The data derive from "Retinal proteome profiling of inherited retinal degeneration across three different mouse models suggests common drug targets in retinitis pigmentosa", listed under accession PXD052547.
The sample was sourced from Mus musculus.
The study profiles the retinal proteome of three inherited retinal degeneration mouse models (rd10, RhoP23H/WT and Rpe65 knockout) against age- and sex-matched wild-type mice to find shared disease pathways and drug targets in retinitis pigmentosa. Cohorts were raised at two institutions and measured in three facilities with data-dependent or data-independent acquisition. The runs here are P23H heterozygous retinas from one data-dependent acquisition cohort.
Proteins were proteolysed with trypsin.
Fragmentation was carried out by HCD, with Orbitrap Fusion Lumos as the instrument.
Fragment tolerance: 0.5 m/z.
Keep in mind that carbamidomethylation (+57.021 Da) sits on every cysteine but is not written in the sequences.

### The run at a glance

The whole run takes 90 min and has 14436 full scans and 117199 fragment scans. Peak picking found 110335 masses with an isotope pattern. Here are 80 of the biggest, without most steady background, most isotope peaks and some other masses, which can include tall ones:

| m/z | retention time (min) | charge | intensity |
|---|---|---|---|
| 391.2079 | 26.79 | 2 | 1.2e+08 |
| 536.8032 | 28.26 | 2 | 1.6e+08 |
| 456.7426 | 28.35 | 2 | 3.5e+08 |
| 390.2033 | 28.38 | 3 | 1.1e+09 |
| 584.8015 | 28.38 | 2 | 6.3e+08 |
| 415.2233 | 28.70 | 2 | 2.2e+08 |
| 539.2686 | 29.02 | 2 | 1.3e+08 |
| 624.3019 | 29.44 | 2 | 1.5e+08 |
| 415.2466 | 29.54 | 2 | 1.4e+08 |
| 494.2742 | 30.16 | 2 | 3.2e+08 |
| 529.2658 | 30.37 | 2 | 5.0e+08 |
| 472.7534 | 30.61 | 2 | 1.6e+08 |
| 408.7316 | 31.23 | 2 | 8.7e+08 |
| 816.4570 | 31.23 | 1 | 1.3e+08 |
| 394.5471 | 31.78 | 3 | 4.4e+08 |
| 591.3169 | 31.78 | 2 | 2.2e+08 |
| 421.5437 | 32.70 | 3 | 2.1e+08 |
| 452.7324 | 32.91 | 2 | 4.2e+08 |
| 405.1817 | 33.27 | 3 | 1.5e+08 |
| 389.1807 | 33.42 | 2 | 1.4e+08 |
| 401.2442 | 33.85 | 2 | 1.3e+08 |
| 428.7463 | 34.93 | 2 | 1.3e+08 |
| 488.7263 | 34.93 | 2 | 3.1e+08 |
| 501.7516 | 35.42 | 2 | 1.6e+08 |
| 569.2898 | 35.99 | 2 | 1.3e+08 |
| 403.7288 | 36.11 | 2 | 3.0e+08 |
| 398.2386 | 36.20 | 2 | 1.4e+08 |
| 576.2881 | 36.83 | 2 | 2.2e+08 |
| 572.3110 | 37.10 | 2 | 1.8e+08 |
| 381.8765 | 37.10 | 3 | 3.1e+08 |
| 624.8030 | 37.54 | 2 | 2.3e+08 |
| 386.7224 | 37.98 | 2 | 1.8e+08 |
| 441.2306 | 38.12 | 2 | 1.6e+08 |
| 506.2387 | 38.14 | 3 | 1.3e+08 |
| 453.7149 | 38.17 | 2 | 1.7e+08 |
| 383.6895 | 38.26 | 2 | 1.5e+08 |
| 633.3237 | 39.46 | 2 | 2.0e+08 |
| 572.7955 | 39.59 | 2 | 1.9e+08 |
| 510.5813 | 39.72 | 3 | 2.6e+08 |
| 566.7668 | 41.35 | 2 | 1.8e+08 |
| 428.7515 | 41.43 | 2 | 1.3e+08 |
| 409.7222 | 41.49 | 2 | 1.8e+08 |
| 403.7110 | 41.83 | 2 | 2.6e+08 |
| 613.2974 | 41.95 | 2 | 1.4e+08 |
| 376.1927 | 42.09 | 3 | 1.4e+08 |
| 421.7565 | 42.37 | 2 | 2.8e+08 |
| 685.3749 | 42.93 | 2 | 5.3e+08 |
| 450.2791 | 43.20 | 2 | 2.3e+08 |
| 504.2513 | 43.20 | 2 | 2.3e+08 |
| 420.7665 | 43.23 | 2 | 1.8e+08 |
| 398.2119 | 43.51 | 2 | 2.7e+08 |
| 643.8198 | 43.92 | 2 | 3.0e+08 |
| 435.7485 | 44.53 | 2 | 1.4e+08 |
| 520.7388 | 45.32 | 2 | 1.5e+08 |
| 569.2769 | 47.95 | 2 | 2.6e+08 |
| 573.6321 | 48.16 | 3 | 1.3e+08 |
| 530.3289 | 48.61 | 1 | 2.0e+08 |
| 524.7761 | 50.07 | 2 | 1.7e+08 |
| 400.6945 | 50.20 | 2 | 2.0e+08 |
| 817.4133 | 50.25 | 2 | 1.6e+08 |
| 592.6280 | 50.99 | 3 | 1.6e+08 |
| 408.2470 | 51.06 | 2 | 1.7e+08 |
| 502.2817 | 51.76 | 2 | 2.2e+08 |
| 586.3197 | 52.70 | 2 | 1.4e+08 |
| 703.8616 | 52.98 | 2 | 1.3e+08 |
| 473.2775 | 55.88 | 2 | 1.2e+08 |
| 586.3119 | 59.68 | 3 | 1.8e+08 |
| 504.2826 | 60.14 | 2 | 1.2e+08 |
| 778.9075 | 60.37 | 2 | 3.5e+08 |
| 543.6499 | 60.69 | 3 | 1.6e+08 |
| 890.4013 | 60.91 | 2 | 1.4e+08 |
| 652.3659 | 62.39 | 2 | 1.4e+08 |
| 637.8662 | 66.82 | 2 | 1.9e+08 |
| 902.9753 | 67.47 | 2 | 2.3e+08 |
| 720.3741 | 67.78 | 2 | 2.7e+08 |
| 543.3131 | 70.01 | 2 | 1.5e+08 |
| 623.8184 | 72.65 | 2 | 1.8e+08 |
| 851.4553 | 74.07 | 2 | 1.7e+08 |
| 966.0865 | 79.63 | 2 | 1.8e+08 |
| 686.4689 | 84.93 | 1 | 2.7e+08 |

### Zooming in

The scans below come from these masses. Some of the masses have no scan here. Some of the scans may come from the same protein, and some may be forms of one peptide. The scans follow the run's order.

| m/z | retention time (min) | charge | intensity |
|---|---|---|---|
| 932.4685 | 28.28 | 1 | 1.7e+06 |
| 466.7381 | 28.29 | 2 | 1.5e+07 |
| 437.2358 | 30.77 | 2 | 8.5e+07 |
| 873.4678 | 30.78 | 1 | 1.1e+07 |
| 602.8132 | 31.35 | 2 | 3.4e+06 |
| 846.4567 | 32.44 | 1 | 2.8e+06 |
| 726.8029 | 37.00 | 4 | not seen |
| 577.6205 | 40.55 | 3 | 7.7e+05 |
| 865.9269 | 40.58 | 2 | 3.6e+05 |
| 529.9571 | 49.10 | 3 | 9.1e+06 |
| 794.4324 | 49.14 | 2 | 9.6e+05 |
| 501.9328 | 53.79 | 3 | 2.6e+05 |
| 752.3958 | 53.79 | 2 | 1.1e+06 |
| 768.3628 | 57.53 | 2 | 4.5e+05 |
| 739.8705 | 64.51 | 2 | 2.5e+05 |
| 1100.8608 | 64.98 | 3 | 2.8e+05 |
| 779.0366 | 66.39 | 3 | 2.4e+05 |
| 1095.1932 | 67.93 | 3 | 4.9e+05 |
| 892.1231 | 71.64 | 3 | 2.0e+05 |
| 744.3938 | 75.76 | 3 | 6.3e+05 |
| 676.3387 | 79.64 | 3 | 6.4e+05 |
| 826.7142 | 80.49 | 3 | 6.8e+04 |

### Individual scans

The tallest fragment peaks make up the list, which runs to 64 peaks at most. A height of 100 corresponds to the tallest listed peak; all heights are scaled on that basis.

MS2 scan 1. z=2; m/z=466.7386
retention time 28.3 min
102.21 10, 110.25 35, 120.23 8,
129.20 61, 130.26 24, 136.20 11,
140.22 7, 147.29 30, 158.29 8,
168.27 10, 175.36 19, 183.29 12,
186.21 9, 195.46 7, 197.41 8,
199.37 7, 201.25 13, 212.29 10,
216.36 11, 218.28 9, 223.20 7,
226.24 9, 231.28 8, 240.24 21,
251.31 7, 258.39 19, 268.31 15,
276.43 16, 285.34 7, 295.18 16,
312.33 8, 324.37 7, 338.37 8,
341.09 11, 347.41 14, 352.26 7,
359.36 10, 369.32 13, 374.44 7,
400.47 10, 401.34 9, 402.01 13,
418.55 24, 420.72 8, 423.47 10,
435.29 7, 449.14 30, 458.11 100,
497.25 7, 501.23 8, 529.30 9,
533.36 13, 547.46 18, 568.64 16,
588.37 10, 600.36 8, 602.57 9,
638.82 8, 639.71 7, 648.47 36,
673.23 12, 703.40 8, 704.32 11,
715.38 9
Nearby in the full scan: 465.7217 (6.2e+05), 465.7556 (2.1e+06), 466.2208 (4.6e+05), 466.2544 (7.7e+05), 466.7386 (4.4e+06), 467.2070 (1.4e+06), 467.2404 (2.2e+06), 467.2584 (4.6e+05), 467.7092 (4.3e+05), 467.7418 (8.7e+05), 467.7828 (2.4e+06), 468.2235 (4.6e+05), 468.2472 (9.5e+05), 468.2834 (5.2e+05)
Peak assignments: y1-H2O = 129.20; y1 = 147.29; a2 = 158.29; b2-H2O = 168.27; b2 = 186.21; b3-NH3 = 268.31; y2 = 276.43; b3 = 285.34; y3 = 347.41; b4-NH3 = 369.32; y7++ = 374.44; y4 = 418.55; precursor-H2O++ = 458.11; y5 = 547.46; y6 = 648.47
Candidate sequences:
#1 QGVTEAAEK, probability 99%

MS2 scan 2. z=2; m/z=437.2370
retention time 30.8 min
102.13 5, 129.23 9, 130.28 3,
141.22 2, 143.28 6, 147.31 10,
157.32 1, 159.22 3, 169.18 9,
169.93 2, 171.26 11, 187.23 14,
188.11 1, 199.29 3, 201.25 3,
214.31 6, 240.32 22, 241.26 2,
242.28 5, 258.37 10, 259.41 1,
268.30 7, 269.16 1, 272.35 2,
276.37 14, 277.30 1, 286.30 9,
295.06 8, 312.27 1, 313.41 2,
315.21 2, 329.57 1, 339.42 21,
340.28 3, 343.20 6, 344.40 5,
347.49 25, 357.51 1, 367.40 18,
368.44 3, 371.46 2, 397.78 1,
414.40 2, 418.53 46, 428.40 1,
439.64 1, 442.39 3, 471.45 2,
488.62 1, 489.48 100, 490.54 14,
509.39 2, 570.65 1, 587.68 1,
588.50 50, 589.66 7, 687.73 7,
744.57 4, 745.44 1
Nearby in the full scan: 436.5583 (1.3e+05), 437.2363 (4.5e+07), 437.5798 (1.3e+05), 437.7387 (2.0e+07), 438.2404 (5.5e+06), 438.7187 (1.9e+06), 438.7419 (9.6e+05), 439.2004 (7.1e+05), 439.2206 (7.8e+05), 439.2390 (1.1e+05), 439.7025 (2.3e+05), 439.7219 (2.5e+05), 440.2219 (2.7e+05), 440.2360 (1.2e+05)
Peak assignments: a1 = 102.13; y1-H2O = 129.23; y1 = 147.31; a2 = 159.22; b2-H2O = 169.18; b2 = 187.23; a3 or y2-H2O = 258.37; b3-H2O = 268.30; y2 = 276.37; b3 = 286.30; y6++ = 295.06; y3 = 347.49; b4-H2O = 367.40; b4-H2O isotope = 368.44; y4 = 418.53; y5-H2O = 471.45; y5 = 489.48; y5 isotope = 490.54; y6 = 588.50; y6 isotope = 589.66; y7 = 687.73; y8 = 744.57; y8 isotope = 745.44
Candidate sequences:
#1 EGVVAAAEK, probability 99%

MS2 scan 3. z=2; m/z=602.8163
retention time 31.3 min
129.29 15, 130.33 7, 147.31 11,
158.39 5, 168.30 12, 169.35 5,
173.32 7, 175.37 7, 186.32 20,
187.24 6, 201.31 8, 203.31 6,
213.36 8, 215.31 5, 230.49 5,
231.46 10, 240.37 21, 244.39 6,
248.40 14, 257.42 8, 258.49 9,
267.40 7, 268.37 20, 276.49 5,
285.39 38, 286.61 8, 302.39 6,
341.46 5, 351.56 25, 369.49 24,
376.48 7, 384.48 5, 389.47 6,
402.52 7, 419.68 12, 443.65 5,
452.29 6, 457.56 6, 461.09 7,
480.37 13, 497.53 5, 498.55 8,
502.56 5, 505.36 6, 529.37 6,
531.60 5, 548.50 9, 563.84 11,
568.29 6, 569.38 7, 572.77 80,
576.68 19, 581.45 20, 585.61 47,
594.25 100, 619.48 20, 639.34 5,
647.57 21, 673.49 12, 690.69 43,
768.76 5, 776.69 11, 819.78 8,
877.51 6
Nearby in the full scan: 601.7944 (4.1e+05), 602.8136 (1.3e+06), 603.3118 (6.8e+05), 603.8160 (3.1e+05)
Relative to scan 1, the neutral mass is about 272.16 Da heavier. Recurring here: scan 1's b2, b3 and y1. Shifted by that mass: that scan's y2 to 548.50 (y4 here), y3 to 619.48 (y5 here), y4 to 690.69 (y6 here).
Peak assignments: y1-H2O = 129.29; y1 = 147.31; a2 = 158.39; b2-H2O = 168.30; b2 = 186.32; y2 = 248.40; a3 = 257.42; b3-H2O = 267.40; b3-NH3 = 268.37; b3 = 285.39; b4-NH3 = 369.49; y3-NH3 = 402.52; y8++ = 461.09; b5-H2O = 497.53; y4 = 548.50; b6-NH3 = 569.38; precursor-H2O++ = 594.25; y5 = 619.48; y6-NH3 = 673.49; y6 = 690.69
Candidate sequences:
#1 QGVTEAAEK(carb)TK, probability 90%

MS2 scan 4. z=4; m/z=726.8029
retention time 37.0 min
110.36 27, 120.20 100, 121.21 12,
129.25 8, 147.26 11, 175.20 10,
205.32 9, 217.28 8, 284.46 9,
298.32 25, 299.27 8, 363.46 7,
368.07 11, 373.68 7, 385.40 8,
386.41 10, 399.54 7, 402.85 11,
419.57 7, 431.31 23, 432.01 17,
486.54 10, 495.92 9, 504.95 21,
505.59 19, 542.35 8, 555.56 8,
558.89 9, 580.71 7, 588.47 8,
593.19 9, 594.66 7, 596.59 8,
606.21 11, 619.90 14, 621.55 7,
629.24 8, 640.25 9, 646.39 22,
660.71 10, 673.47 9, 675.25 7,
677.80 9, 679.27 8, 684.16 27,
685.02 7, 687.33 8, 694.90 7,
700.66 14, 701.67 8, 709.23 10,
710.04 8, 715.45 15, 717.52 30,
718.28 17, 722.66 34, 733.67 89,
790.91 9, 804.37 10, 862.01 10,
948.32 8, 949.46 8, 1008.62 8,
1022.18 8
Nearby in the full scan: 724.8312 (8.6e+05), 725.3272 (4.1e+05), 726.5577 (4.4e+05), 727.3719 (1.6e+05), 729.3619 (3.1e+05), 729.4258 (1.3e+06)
Peak assignments: F immonium = 120.20; y1-H2O = 129.25; y1 = 147.26; y2 = 284.46; b2 = 298.32; y3 = 385.40; b3 = 399.54; y7++ = 402.85; y4 = 486.54; y9++ = 504.95; y17+++ = 640.25; y5 = 646.39; b11++ = 684.16; y6-H2O = 715.45; b12++ or y6 = 733.67; b13++ = 790.91; y7 = 804.37; y9 = 1008.62; b17++ = 1022.18
Candidate sequences:
#1 HCTDQQSENHEVDTDVFGASCTTHK as its M+1 isotope, probability 50%
#2 HCTDQQSEN(deam)HEVDTDVFGASCTTHK, probability 15%
#3 HCTDQQ(deam)SENHEVDTDVFGASCTTHK, probability 15%
#4 HCTDQ(deam)QSENHEVDTDVFGASCTTHK, probability 10%

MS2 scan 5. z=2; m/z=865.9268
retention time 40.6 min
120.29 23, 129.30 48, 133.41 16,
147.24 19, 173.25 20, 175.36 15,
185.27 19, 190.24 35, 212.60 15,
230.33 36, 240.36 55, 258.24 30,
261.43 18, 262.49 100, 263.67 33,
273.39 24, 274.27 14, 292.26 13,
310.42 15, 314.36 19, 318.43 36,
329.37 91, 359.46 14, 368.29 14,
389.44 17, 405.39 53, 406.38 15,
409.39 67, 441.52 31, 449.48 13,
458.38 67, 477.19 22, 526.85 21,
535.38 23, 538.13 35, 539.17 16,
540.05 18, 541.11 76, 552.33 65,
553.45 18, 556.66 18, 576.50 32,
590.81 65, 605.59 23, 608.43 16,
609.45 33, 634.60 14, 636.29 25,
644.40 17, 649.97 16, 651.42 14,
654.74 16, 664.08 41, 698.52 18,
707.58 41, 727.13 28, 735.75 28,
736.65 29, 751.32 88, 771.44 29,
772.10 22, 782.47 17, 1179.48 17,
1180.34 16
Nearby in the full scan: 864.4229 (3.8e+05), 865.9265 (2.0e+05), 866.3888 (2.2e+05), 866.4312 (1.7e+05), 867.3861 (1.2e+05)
Peak assignments: F immonium = 120.29; y1 = 133.41; y2-NH3 = 173.25; y2 = 190.24; b2 = 230.33; y3 = 261.43; y4 = 318.43; b3 = 359.46; y5 = 405.39; y5 isotope = 406.38; b11++ = 541.11; y6 = 552.33; y6 isotope = 553.45; y7 = 651.42; b13++ = 664.08; b14++ = 707.58; b7 = 782.47
Candidate sequences:
#1 TKEQASHLGGAVFSGAGN, probability 99%

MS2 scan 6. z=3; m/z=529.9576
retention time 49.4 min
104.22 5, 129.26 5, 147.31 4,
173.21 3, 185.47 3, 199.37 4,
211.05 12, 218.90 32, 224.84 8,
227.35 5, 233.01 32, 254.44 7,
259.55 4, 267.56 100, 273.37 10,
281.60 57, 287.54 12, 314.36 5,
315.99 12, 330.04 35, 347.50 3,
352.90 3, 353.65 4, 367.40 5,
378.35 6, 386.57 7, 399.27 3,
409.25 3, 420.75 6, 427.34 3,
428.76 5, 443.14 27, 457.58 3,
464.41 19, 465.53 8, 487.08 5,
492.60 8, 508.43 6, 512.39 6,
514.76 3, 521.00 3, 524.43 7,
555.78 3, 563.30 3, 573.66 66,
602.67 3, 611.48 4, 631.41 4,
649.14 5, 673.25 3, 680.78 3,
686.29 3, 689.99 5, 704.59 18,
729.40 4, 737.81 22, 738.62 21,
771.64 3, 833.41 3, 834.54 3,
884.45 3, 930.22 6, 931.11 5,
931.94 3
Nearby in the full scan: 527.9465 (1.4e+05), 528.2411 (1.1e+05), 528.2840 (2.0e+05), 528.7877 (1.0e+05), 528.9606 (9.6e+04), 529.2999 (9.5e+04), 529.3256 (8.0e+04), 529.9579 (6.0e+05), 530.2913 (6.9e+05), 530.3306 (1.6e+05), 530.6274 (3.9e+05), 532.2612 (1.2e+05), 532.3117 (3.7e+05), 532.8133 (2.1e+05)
Peak assignments: M immonium = 104.22; y1 = 147.31; b2 = 211.05; b4++ = 233.01; b5++ = 281.60; y5++ = 287.54; b6++ = 330.04; b3 = 367.40; b7++ = 378.35; b8++ = 443.14; b4 = 464.41; y13+++ = 492.60; b9++ = 508.43; y5 = 573.66; y11++ = 611.48; y6 = 704.59; y13++ = 737.81; y7 = 833.41; b8 = 884.45
Candidate sequences:
#1 LPRPPPPEMPESLK, probability 99%

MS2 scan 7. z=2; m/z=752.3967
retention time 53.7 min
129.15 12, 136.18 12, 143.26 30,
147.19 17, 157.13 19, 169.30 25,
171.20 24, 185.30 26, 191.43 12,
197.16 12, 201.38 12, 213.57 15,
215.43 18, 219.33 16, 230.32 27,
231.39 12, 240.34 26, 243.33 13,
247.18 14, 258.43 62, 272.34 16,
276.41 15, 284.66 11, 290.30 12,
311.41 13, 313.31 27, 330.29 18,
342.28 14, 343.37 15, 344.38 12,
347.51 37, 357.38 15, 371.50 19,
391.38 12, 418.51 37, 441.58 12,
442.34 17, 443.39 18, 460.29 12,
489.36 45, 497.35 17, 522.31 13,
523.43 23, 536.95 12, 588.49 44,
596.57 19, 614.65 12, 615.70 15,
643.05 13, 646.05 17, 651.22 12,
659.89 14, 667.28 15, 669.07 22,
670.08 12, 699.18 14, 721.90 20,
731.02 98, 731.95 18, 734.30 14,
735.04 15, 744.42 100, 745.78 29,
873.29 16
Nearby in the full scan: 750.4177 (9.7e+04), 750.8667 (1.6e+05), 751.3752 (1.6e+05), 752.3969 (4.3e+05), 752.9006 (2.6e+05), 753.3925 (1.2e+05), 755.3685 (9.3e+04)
Relative to scan 2, this peptide measures about 630.32 Da heavier. Recurring here: scan 2's y1, y2, y3, y4, y5, y6 and y8.
Peak assignments: y1-H2O = 129.15; a2 = 143.26; y1 = 147.19; b2 = 171.20; a3 = 230.32; b3-H2O = 240.34; b3 = 258.43; y2 = 276.41; y3-NH3 = 330.29; y3 = 347.51; y4 = 418.51; b5-H2O = 442.34; b5 = 460.29; y5 = 489.36; y6 = 588.49; y8 = 744.42
Candidate sequences:
#1 GLSMAK(carb)EGVVAAAEK, probability 90%

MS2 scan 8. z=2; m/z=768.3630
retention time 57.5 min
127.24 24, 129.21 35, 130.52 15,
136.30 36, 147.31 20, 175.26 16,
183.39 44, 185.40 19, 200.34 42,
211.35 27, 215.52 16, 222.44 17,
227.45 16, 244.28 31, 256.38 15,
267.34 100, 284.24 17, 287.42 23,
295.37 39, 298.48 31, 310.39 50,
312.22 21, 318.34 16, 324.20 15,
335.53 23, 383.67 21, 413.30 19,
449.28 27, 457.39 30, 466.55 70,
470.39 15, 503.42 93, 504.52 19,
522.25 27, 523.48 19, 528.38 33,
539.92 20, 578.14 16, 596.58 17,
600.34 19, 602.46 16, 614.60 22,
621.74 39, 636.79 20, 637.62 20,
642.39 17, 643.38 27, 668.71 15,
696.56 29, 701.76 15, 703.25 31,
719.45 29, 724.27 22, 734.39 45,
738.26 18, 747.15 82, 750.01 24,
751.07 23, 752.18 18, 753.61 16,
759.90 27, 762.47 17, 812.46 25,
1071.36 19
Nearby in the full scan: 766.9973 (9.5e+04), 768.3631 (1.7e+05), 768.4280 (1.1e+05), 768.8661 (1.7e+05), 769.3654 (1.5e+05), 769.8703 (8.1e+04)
Peak assignments: y1-H2O = 129.21; Y immonium = 136.30; y1 = 147.31; a2 = 267.34; b2 = 295.37; y2 = 310.39; b3-NH3 = 449.28; y3 = 457.39; b3 = 466.55; y4 = 528.38; y10++ = 621.74; y5 = 642.39; a5 = 696.56; y11++ = 703.25; b5 = 724.27; y7 = 812.46
Candidate sequences:
#1 MYK(carb)EEGLNAFYK, probability 90%

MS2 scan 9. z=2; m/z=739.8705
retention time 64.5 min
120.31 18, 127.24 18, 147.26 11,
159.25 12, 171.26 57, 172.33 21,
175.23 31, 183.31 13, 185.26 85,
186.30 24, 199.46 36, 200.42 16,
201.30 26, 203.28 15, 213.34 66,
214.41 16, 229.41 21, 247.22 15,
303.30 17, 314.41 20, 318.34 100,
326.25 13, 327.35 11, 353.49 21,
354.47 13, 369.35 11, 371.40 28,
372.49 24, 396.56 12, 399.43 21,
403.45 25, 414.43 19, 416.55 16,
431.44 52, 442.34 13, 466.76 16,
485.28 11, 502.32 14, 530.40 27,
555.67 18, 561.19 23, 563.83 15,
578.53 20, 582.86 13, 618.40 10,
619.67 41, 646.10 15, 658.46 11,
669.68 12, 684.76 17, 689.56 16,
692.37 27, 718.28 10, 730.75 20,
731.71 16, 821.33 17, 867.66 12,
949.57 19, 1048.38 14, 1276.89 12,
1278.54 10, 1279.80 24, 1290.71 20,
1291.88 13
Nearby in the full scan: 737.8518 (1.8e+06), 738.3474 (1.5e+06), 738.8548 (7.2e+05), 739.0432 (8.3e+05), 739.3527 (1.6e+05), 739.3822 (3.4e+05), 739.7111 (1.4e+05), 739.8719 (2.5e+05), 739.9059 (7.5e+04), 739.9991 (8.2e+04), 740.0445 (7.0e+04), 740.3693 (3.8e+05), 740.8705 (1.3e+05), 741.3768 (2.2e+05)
Peak assignments: F immonium = 120.31; y1 or a2 = 175.23; b2-H2O = 185.26; b2 = 203.28; y2 = 303.30; b3 = 318.34; y3-NH3 = 399.43; a4 = 403.45; y3 = 416.55; b4 = 431.44; a5 = 502.32; b5 = 530.40; b6 = 658.46; y5 = 692.37; y6 = 821.33; y7 = 949.57; y10 = 1276.89
Candidate sequences:
#1 AMDLVQEEFLQR, probability 99%

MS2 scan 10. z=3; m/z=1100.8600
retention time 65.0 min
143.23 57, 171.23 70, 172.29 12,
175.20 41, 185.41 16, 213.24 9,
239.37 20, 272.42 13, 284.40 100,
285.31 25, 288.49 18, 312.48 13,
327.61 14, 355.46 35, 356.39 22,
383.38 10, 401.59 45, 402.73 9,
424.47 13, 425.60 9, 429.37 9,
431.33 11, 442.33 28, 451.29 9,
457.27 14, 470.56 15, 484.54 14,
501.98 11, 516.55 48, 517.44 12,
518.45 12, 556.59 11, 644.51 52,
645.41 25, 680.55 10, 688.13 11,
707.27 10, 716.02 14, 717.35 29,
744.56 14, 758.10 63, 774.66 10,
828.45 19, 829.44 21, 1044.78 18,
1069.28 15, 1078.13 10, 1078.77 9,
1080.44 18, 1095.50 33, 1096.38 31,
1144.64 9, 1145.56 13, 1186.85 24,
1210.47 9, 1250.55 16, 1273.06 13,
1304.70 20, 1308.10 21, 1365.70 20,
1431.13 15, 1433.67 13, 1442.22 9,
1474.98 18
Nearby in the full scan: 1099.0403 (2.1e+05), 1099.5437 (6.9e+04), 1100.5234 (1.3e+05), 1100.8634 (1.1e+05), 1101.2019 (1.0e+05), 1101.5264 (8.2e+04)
Peak assignments: a2 = 143.23; b2 = 171.23; y1 = 175.20; b3 = 284.40; y2 = 288.49; b4 = 355.46; y3-H2O = 383.38; y3 = 401.59; y3 isotope = 402.73; b5 = 442.33; y4 = 516.55; y4 isotope = 517.44; b13++ = 716.02; y7 = 829.44; y9 = 1044.78; b21++ = 1078.77; y10 = 1145.56; y23++ = 1250.55
Candidate sequences:
#1 AVLASMDNENM(ox)HTPDIGGQGTTSQAIQ(deam)DIIR, probability 50%
#2 AVLASMDNENM(ox)HTPDIGGQGTTSQAIQDIIR as its M+1 isotope, probability 25%
#3 AVLASMDNENM(ox)HTPDIGGQGTTSQ(deam)AIQDIIR, probability 5%

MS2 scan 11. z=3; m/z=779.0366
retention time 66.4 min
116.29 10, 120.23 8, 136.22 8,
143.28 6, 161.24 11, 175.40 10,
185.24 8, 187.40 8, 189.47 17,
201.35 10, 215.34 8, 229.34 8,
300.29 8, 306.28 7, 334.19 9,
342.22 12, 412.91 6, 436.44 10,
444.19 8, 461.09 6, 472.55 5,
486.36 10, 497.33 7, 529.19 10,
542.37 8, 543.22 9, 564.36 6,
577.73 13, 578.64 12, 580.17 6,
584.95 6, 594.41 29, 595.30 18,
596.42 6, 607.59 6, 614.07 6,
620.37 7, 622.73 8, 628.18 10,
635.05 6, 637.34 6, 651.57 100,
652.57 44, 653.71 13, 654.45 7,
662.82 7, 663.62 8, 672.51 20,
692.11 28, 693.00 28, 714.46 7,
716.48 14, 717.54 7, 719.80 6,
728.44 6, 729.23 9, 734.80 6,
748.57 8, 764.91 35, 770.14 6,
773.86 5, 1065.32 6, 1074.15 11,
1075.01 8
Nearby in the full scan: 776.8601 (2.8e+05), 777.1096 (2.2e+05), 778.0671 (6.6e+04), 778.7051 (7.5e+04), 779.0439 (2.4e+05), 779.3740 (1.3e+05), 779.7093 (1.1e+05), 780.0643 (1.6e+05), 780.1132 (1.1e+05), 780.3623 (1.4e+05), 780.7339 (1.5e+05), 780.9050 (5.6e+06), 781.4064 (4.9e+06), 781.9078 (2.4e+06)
Peak assignments: F immonium = 120.23; a2 = 161.24; y1 = 175.40; b2 = 189.47; b4++ = 201.35; b11++ = 580.17; y7-NH3 = 748.57; y20++ = 1074.15
Candidate sequences:
#1 STPDGTEHGEFLALDLGGTN(deam)FR, probability 50%
#2 STPDGTEHGEFLALDLGGTNFR as its M+1 isotope, probability 5%
Either deamidation, or the instrument picked a heavier isotope.

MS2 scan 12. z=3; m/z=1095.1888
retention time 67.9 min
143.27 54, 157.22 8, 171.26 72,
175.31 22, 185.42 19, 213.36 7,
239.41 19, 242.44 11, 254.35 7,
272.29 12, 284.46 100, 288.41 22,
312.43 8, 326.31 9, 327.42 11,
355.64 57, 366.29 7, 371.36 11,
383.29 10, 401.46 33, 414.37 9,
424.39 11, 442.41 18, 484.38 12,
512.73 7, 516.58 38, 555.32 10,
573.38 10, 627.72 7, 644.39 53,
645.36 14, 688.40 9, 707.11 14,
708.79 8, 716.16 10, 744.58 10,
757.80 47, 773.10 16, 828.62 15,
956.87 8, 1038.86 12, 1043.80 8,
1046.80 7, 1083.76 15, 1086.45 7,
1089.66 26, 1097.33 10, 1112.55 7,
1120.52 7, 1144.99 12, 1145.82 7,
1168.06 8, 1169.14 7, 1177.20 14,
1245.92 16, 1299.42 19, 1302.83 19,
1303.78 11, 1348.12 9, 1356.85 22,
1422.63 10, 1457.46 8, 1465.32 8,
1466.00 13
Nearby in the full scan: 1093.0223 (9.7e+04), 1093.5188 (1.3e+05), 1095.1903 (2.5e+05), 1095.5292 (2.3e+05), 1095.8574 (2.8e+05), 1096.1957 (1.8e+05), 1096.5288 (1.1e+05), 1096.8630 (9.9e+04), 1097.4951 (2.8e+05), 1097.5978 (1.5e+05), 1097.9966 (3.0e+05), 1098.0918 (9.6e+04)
Peak assignments: a2 = 143.27; y1-H2O = 157.22; b2 = 171.26; y1 = 175.31; b3 = 284.46; y2 = 288.41; a4 = 327.42; b4 = 355.64; y3 = 401.46; b5-H2O = 424.39; b5 = 442.41; y4 = 516.58; b6-H2O = 555.32; b6 = 573.38; y5-NH3 = 627.72; y5 = 644.39; y5 isotope = 645.36; b7 = 688.40; y13++ = 716.16; y14++ = 744.58; y6 = 757.80; y15++ = 773.10; y7 = 828.62; y8 = 956.87; y29+++ = 1038.86; y9 = 1043.80; precursor-H2O+++ = 1089.66; y21++ = 1120.52; y10 = 1144.99; y10 isotope = 1145.82; y22++ = 1177.20; y11 = 1245.92; y12 = 1302.83; y12 isotope = 1303.78; y27++ = 1465.32
Candidate sequences:
#1 AVLASMDNENMHTPDIGGQGTTSQAIQDIIR, probability 99%

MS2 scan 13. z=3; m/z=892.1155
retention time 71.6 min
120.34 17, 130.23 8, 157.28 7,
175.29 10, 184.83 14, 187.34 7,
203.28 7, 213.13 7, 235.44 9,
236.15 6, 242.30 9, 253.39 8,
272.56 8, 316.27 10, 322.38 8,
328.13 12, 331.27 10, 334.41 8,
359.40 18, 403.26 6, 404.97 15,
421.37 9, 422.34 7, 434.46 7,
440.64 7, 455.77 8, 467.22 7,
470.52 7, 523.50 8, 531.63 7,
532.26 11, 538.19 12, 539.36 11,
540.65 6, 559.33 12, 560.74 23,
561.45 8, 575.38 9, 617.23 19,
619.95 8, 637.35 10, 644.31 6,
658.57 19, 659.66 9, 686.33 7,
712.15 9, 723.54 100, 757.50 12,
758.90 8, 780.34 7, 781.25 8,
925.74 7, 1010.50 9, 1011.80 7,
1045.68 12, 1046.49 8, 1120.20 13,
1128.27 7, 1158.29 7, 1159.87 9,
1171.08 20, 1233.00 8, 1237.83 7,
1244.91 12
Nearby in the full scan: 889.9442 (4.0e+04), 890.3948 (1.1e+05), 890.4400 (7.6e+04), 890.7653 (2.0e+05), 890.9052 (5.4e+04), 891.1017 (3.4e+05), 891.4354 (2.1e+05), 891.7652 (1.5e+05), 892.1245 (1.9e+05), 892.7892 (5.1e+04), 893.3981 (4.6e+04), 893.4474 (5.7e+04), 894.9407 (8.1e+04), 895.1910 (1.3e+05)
Peak assignments: nothing assigned
Candidate sequences: unknown

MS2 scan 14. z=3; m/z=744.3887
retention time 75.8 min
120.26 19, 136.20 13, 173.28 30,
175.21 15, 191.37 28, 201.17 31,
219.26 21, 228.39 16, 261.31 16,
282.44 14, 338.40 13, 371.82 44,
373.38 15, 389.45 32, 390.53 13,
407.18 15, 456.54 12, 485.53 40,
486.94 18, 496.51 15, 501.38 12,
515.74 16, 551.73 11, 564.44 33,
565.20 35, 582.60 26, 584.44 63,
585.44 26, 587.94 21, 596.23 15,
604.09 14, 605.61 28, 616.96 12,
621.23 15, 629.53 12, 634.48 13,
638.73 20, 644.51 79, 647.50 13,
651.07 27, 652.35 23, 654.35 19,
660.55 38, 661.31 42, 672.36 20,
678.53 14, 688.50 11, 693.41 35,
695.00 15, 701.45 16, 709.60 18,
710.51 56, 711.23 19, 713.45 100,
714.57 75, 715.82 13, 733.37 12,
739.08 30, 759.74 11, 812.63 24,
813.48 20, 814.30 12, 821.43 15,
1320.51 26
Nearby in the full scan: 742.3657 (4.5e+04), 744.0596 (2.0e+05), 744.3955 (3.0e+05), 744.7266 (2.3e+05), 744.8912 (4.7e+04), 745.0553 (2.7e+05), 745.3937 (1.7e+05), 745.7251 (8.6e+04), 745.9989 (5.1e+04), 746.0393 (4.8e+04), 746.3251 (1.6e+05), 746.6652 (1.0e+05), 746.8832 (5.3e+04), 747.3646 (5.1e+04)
Peak assignments: F immonium = 120.26; Y immonium = 136.20; y1 = 175.21; a2 = 191.37; b2-H2O = 201.17; b2 = 219.26; y8++ = 456.54; y4 = 485.53; y5 = 584.44; y5 isotope = 585.44; y16+++ = 634.48; y11++ = 651.07; b11++ = 661.31; b12-H2O++ = 701.45; b12++ = 710.51; y6 = 713.45; y7 = 812.63
Candidate sequences:
#1 AFLDFHSLPYQ(deam)VVEVNPVR, probability 90%

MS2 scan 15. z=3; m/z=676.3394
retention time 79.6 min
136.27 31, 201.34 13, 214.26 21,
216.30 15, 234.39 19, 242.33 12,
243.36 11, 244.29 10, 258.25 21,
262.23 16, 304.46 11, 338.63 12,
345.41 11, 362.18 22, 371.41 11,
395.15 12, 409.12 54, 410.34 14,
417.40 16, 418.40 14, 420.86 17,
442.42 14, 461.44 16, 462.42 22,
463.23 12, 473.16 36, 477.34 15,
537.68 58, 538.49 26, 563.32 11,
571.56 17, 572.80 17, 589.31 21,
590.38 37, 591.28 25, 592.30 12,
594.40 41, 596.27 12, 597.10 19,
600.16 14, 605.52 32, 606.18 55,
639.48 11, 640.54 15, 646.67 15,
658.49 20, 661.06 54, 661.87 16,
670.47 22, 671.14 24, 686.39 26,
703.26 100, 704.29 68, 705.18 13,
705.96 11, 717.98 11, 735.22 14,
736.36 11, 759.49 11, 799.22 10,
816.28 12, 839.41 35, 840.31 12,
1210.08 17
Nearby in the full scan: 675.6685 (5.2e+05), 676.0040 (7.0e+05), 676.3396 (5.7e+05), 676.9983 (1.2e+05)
Peak assignments: b6++ = 371.41; y7++ = 409.12; b7++ = 420.86; y8++ = 473.16; b8++ = 477.34; y9++ = 537.68; y10++ = 594.40; b5-NH3 = 596.27; b10++ = 606.18; y16+++ = 639.48; precursor-H2O+++ = 670.47; y6-H2O = 686.39; b12-H2O++ = 717.98
Candidate sequences:
#1 (pyro)-QKEM(ox)PKVLEQIEEVDGR, probability 90%

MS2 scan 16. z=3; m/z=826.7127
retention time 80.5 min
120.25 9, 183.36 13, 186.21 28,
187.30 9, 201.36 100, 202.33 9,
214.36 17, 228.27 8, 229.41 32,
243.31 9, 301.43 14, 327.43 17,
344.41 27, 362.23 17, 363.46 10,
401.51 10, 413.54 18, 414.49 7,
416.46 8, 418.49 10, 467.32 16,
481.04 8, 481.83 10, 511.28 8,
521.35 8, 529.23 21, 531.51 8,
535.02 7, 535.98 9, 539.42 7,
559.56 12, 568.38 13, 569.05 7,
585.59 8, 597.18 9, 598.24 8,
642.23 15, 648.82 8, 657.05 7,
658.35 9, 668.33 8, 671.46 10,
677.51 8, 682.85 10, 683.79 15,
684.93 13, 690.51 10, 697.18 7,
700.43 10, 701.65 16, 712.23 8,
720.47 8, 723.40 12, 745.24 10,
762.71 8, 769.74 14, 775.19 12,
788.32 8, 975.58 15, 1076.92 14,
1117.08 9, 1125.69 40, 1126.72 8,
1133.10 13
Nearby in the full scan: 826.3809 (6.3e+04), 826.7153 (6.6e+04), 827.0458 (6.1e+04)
Peak assignments: F immonium = 120.25; a2 = 201.36; b2 = 229.41; b3 = 344.41; b4 = 401.51; y3 = 413.54; y8++ = 535.98; y9++ = 585.59; y12++ = 788.32; y15++ = 975.58; y18++ = 1125.69
Candidate sequences:
#1 DLDGQLDFEEFVHYLQ(deam)DHEK, probability 60%
#2 DLDGQLDFEEFVHYLQDHEK as its M+1 isotope, probability 20%
Either deamidation, or the instrument picked a heavier isotope.

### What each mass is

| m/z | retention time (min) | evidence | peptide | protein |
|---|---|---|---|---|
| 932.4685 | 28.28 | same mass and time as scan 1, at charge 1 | QGVTEAAEK | Sncb (or a close relative) |
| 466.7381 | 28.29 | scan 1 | QGVTEAAEK | Sncb (or a close relative) |
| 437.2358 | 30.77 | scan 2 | EGVVAAAEK | Sncb (or a close relative) |
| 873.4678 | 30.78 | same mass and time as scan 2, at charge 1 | EGVVAAAEK | Sncb (or a close relative) |
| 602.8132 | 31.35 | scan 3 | QGVTEAAEK(carb)TK | Sncb (or a close relative) |
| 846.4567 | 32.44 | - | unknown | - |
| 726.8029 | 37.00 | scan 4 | HCTDQQSENHEVDTDVFGASCTTHK as its M+1 isotope (modification uncertain) | Rimoc1 |
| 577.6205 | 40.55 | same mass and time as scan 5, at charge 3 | TKEQASHLGGAVFSGAGN | Sncb |
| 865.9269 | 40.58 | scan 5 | TKEQASHLGGAVFSGAGN | Sncb |
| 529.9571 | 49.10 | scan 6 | LPRPPPPEMPESLK | Slc25a3 |
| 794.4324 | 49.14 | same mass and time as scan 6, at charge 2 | LPRPPPPEMPESLK | Slc25a3 |
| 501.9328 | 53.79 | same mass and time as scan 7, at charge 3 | GLSMAK(carb)EGVVAAAEK | Sncb |
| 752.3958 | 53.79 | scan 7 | GLSMAK(carb)EGVVAAAEK | Sncb |
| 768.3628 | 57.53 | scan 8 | MYK(carb)EEGLNAFYK | Slc25a3 |
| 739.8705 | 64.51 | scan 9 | AMDLVQEEFLQR | Myg1 |
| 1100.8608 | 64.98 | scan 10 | AVLASMDNENM(ox)HTPDIGGQGTTSQAIQ(deam)DIIR (modification uncertain) | Idh3g |
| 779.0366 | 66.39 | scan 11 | STPDGTEHGEFLALDLGGTN(deam)FR (uncertain) | Hk2, if the peptide is right |
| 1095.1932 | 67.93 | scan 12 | AVLASMDNENMHTPDIGGQGTTSQAIQDIIR | Idh3g |
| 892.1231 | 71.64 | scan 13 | unknown | - |
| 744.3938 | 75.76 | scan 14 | AFLDFHSLPYQ(deam)VVEVNPVR | Ptges2 |
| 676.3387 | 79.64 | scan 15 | (pyro)-QKEM(ox)PKVLEQIEEVDGR | Dnmt1 |
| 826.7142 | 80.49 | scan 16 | DLDGQLDFEEFVHYLQ(deam)DHEK (uncertain) | Slc25a25, if the peptide is right |

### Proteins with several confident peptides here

- Scans 1, 2, 3, 5 and 7: 5 peptides of Beta-synuclein (Sncb, Q91ZZ3). These scans cover residues 7-21, 24-34 and 58-75 of its 133 residues. 3 of the peptides could also come from a close relative.
- Scans 6 and 8: 2 peptides of Solute carrier family 25 member 3 (Slc25a3, Q8VEM8). These scans cover residues 202-213 and 337-350 of its 357 residues.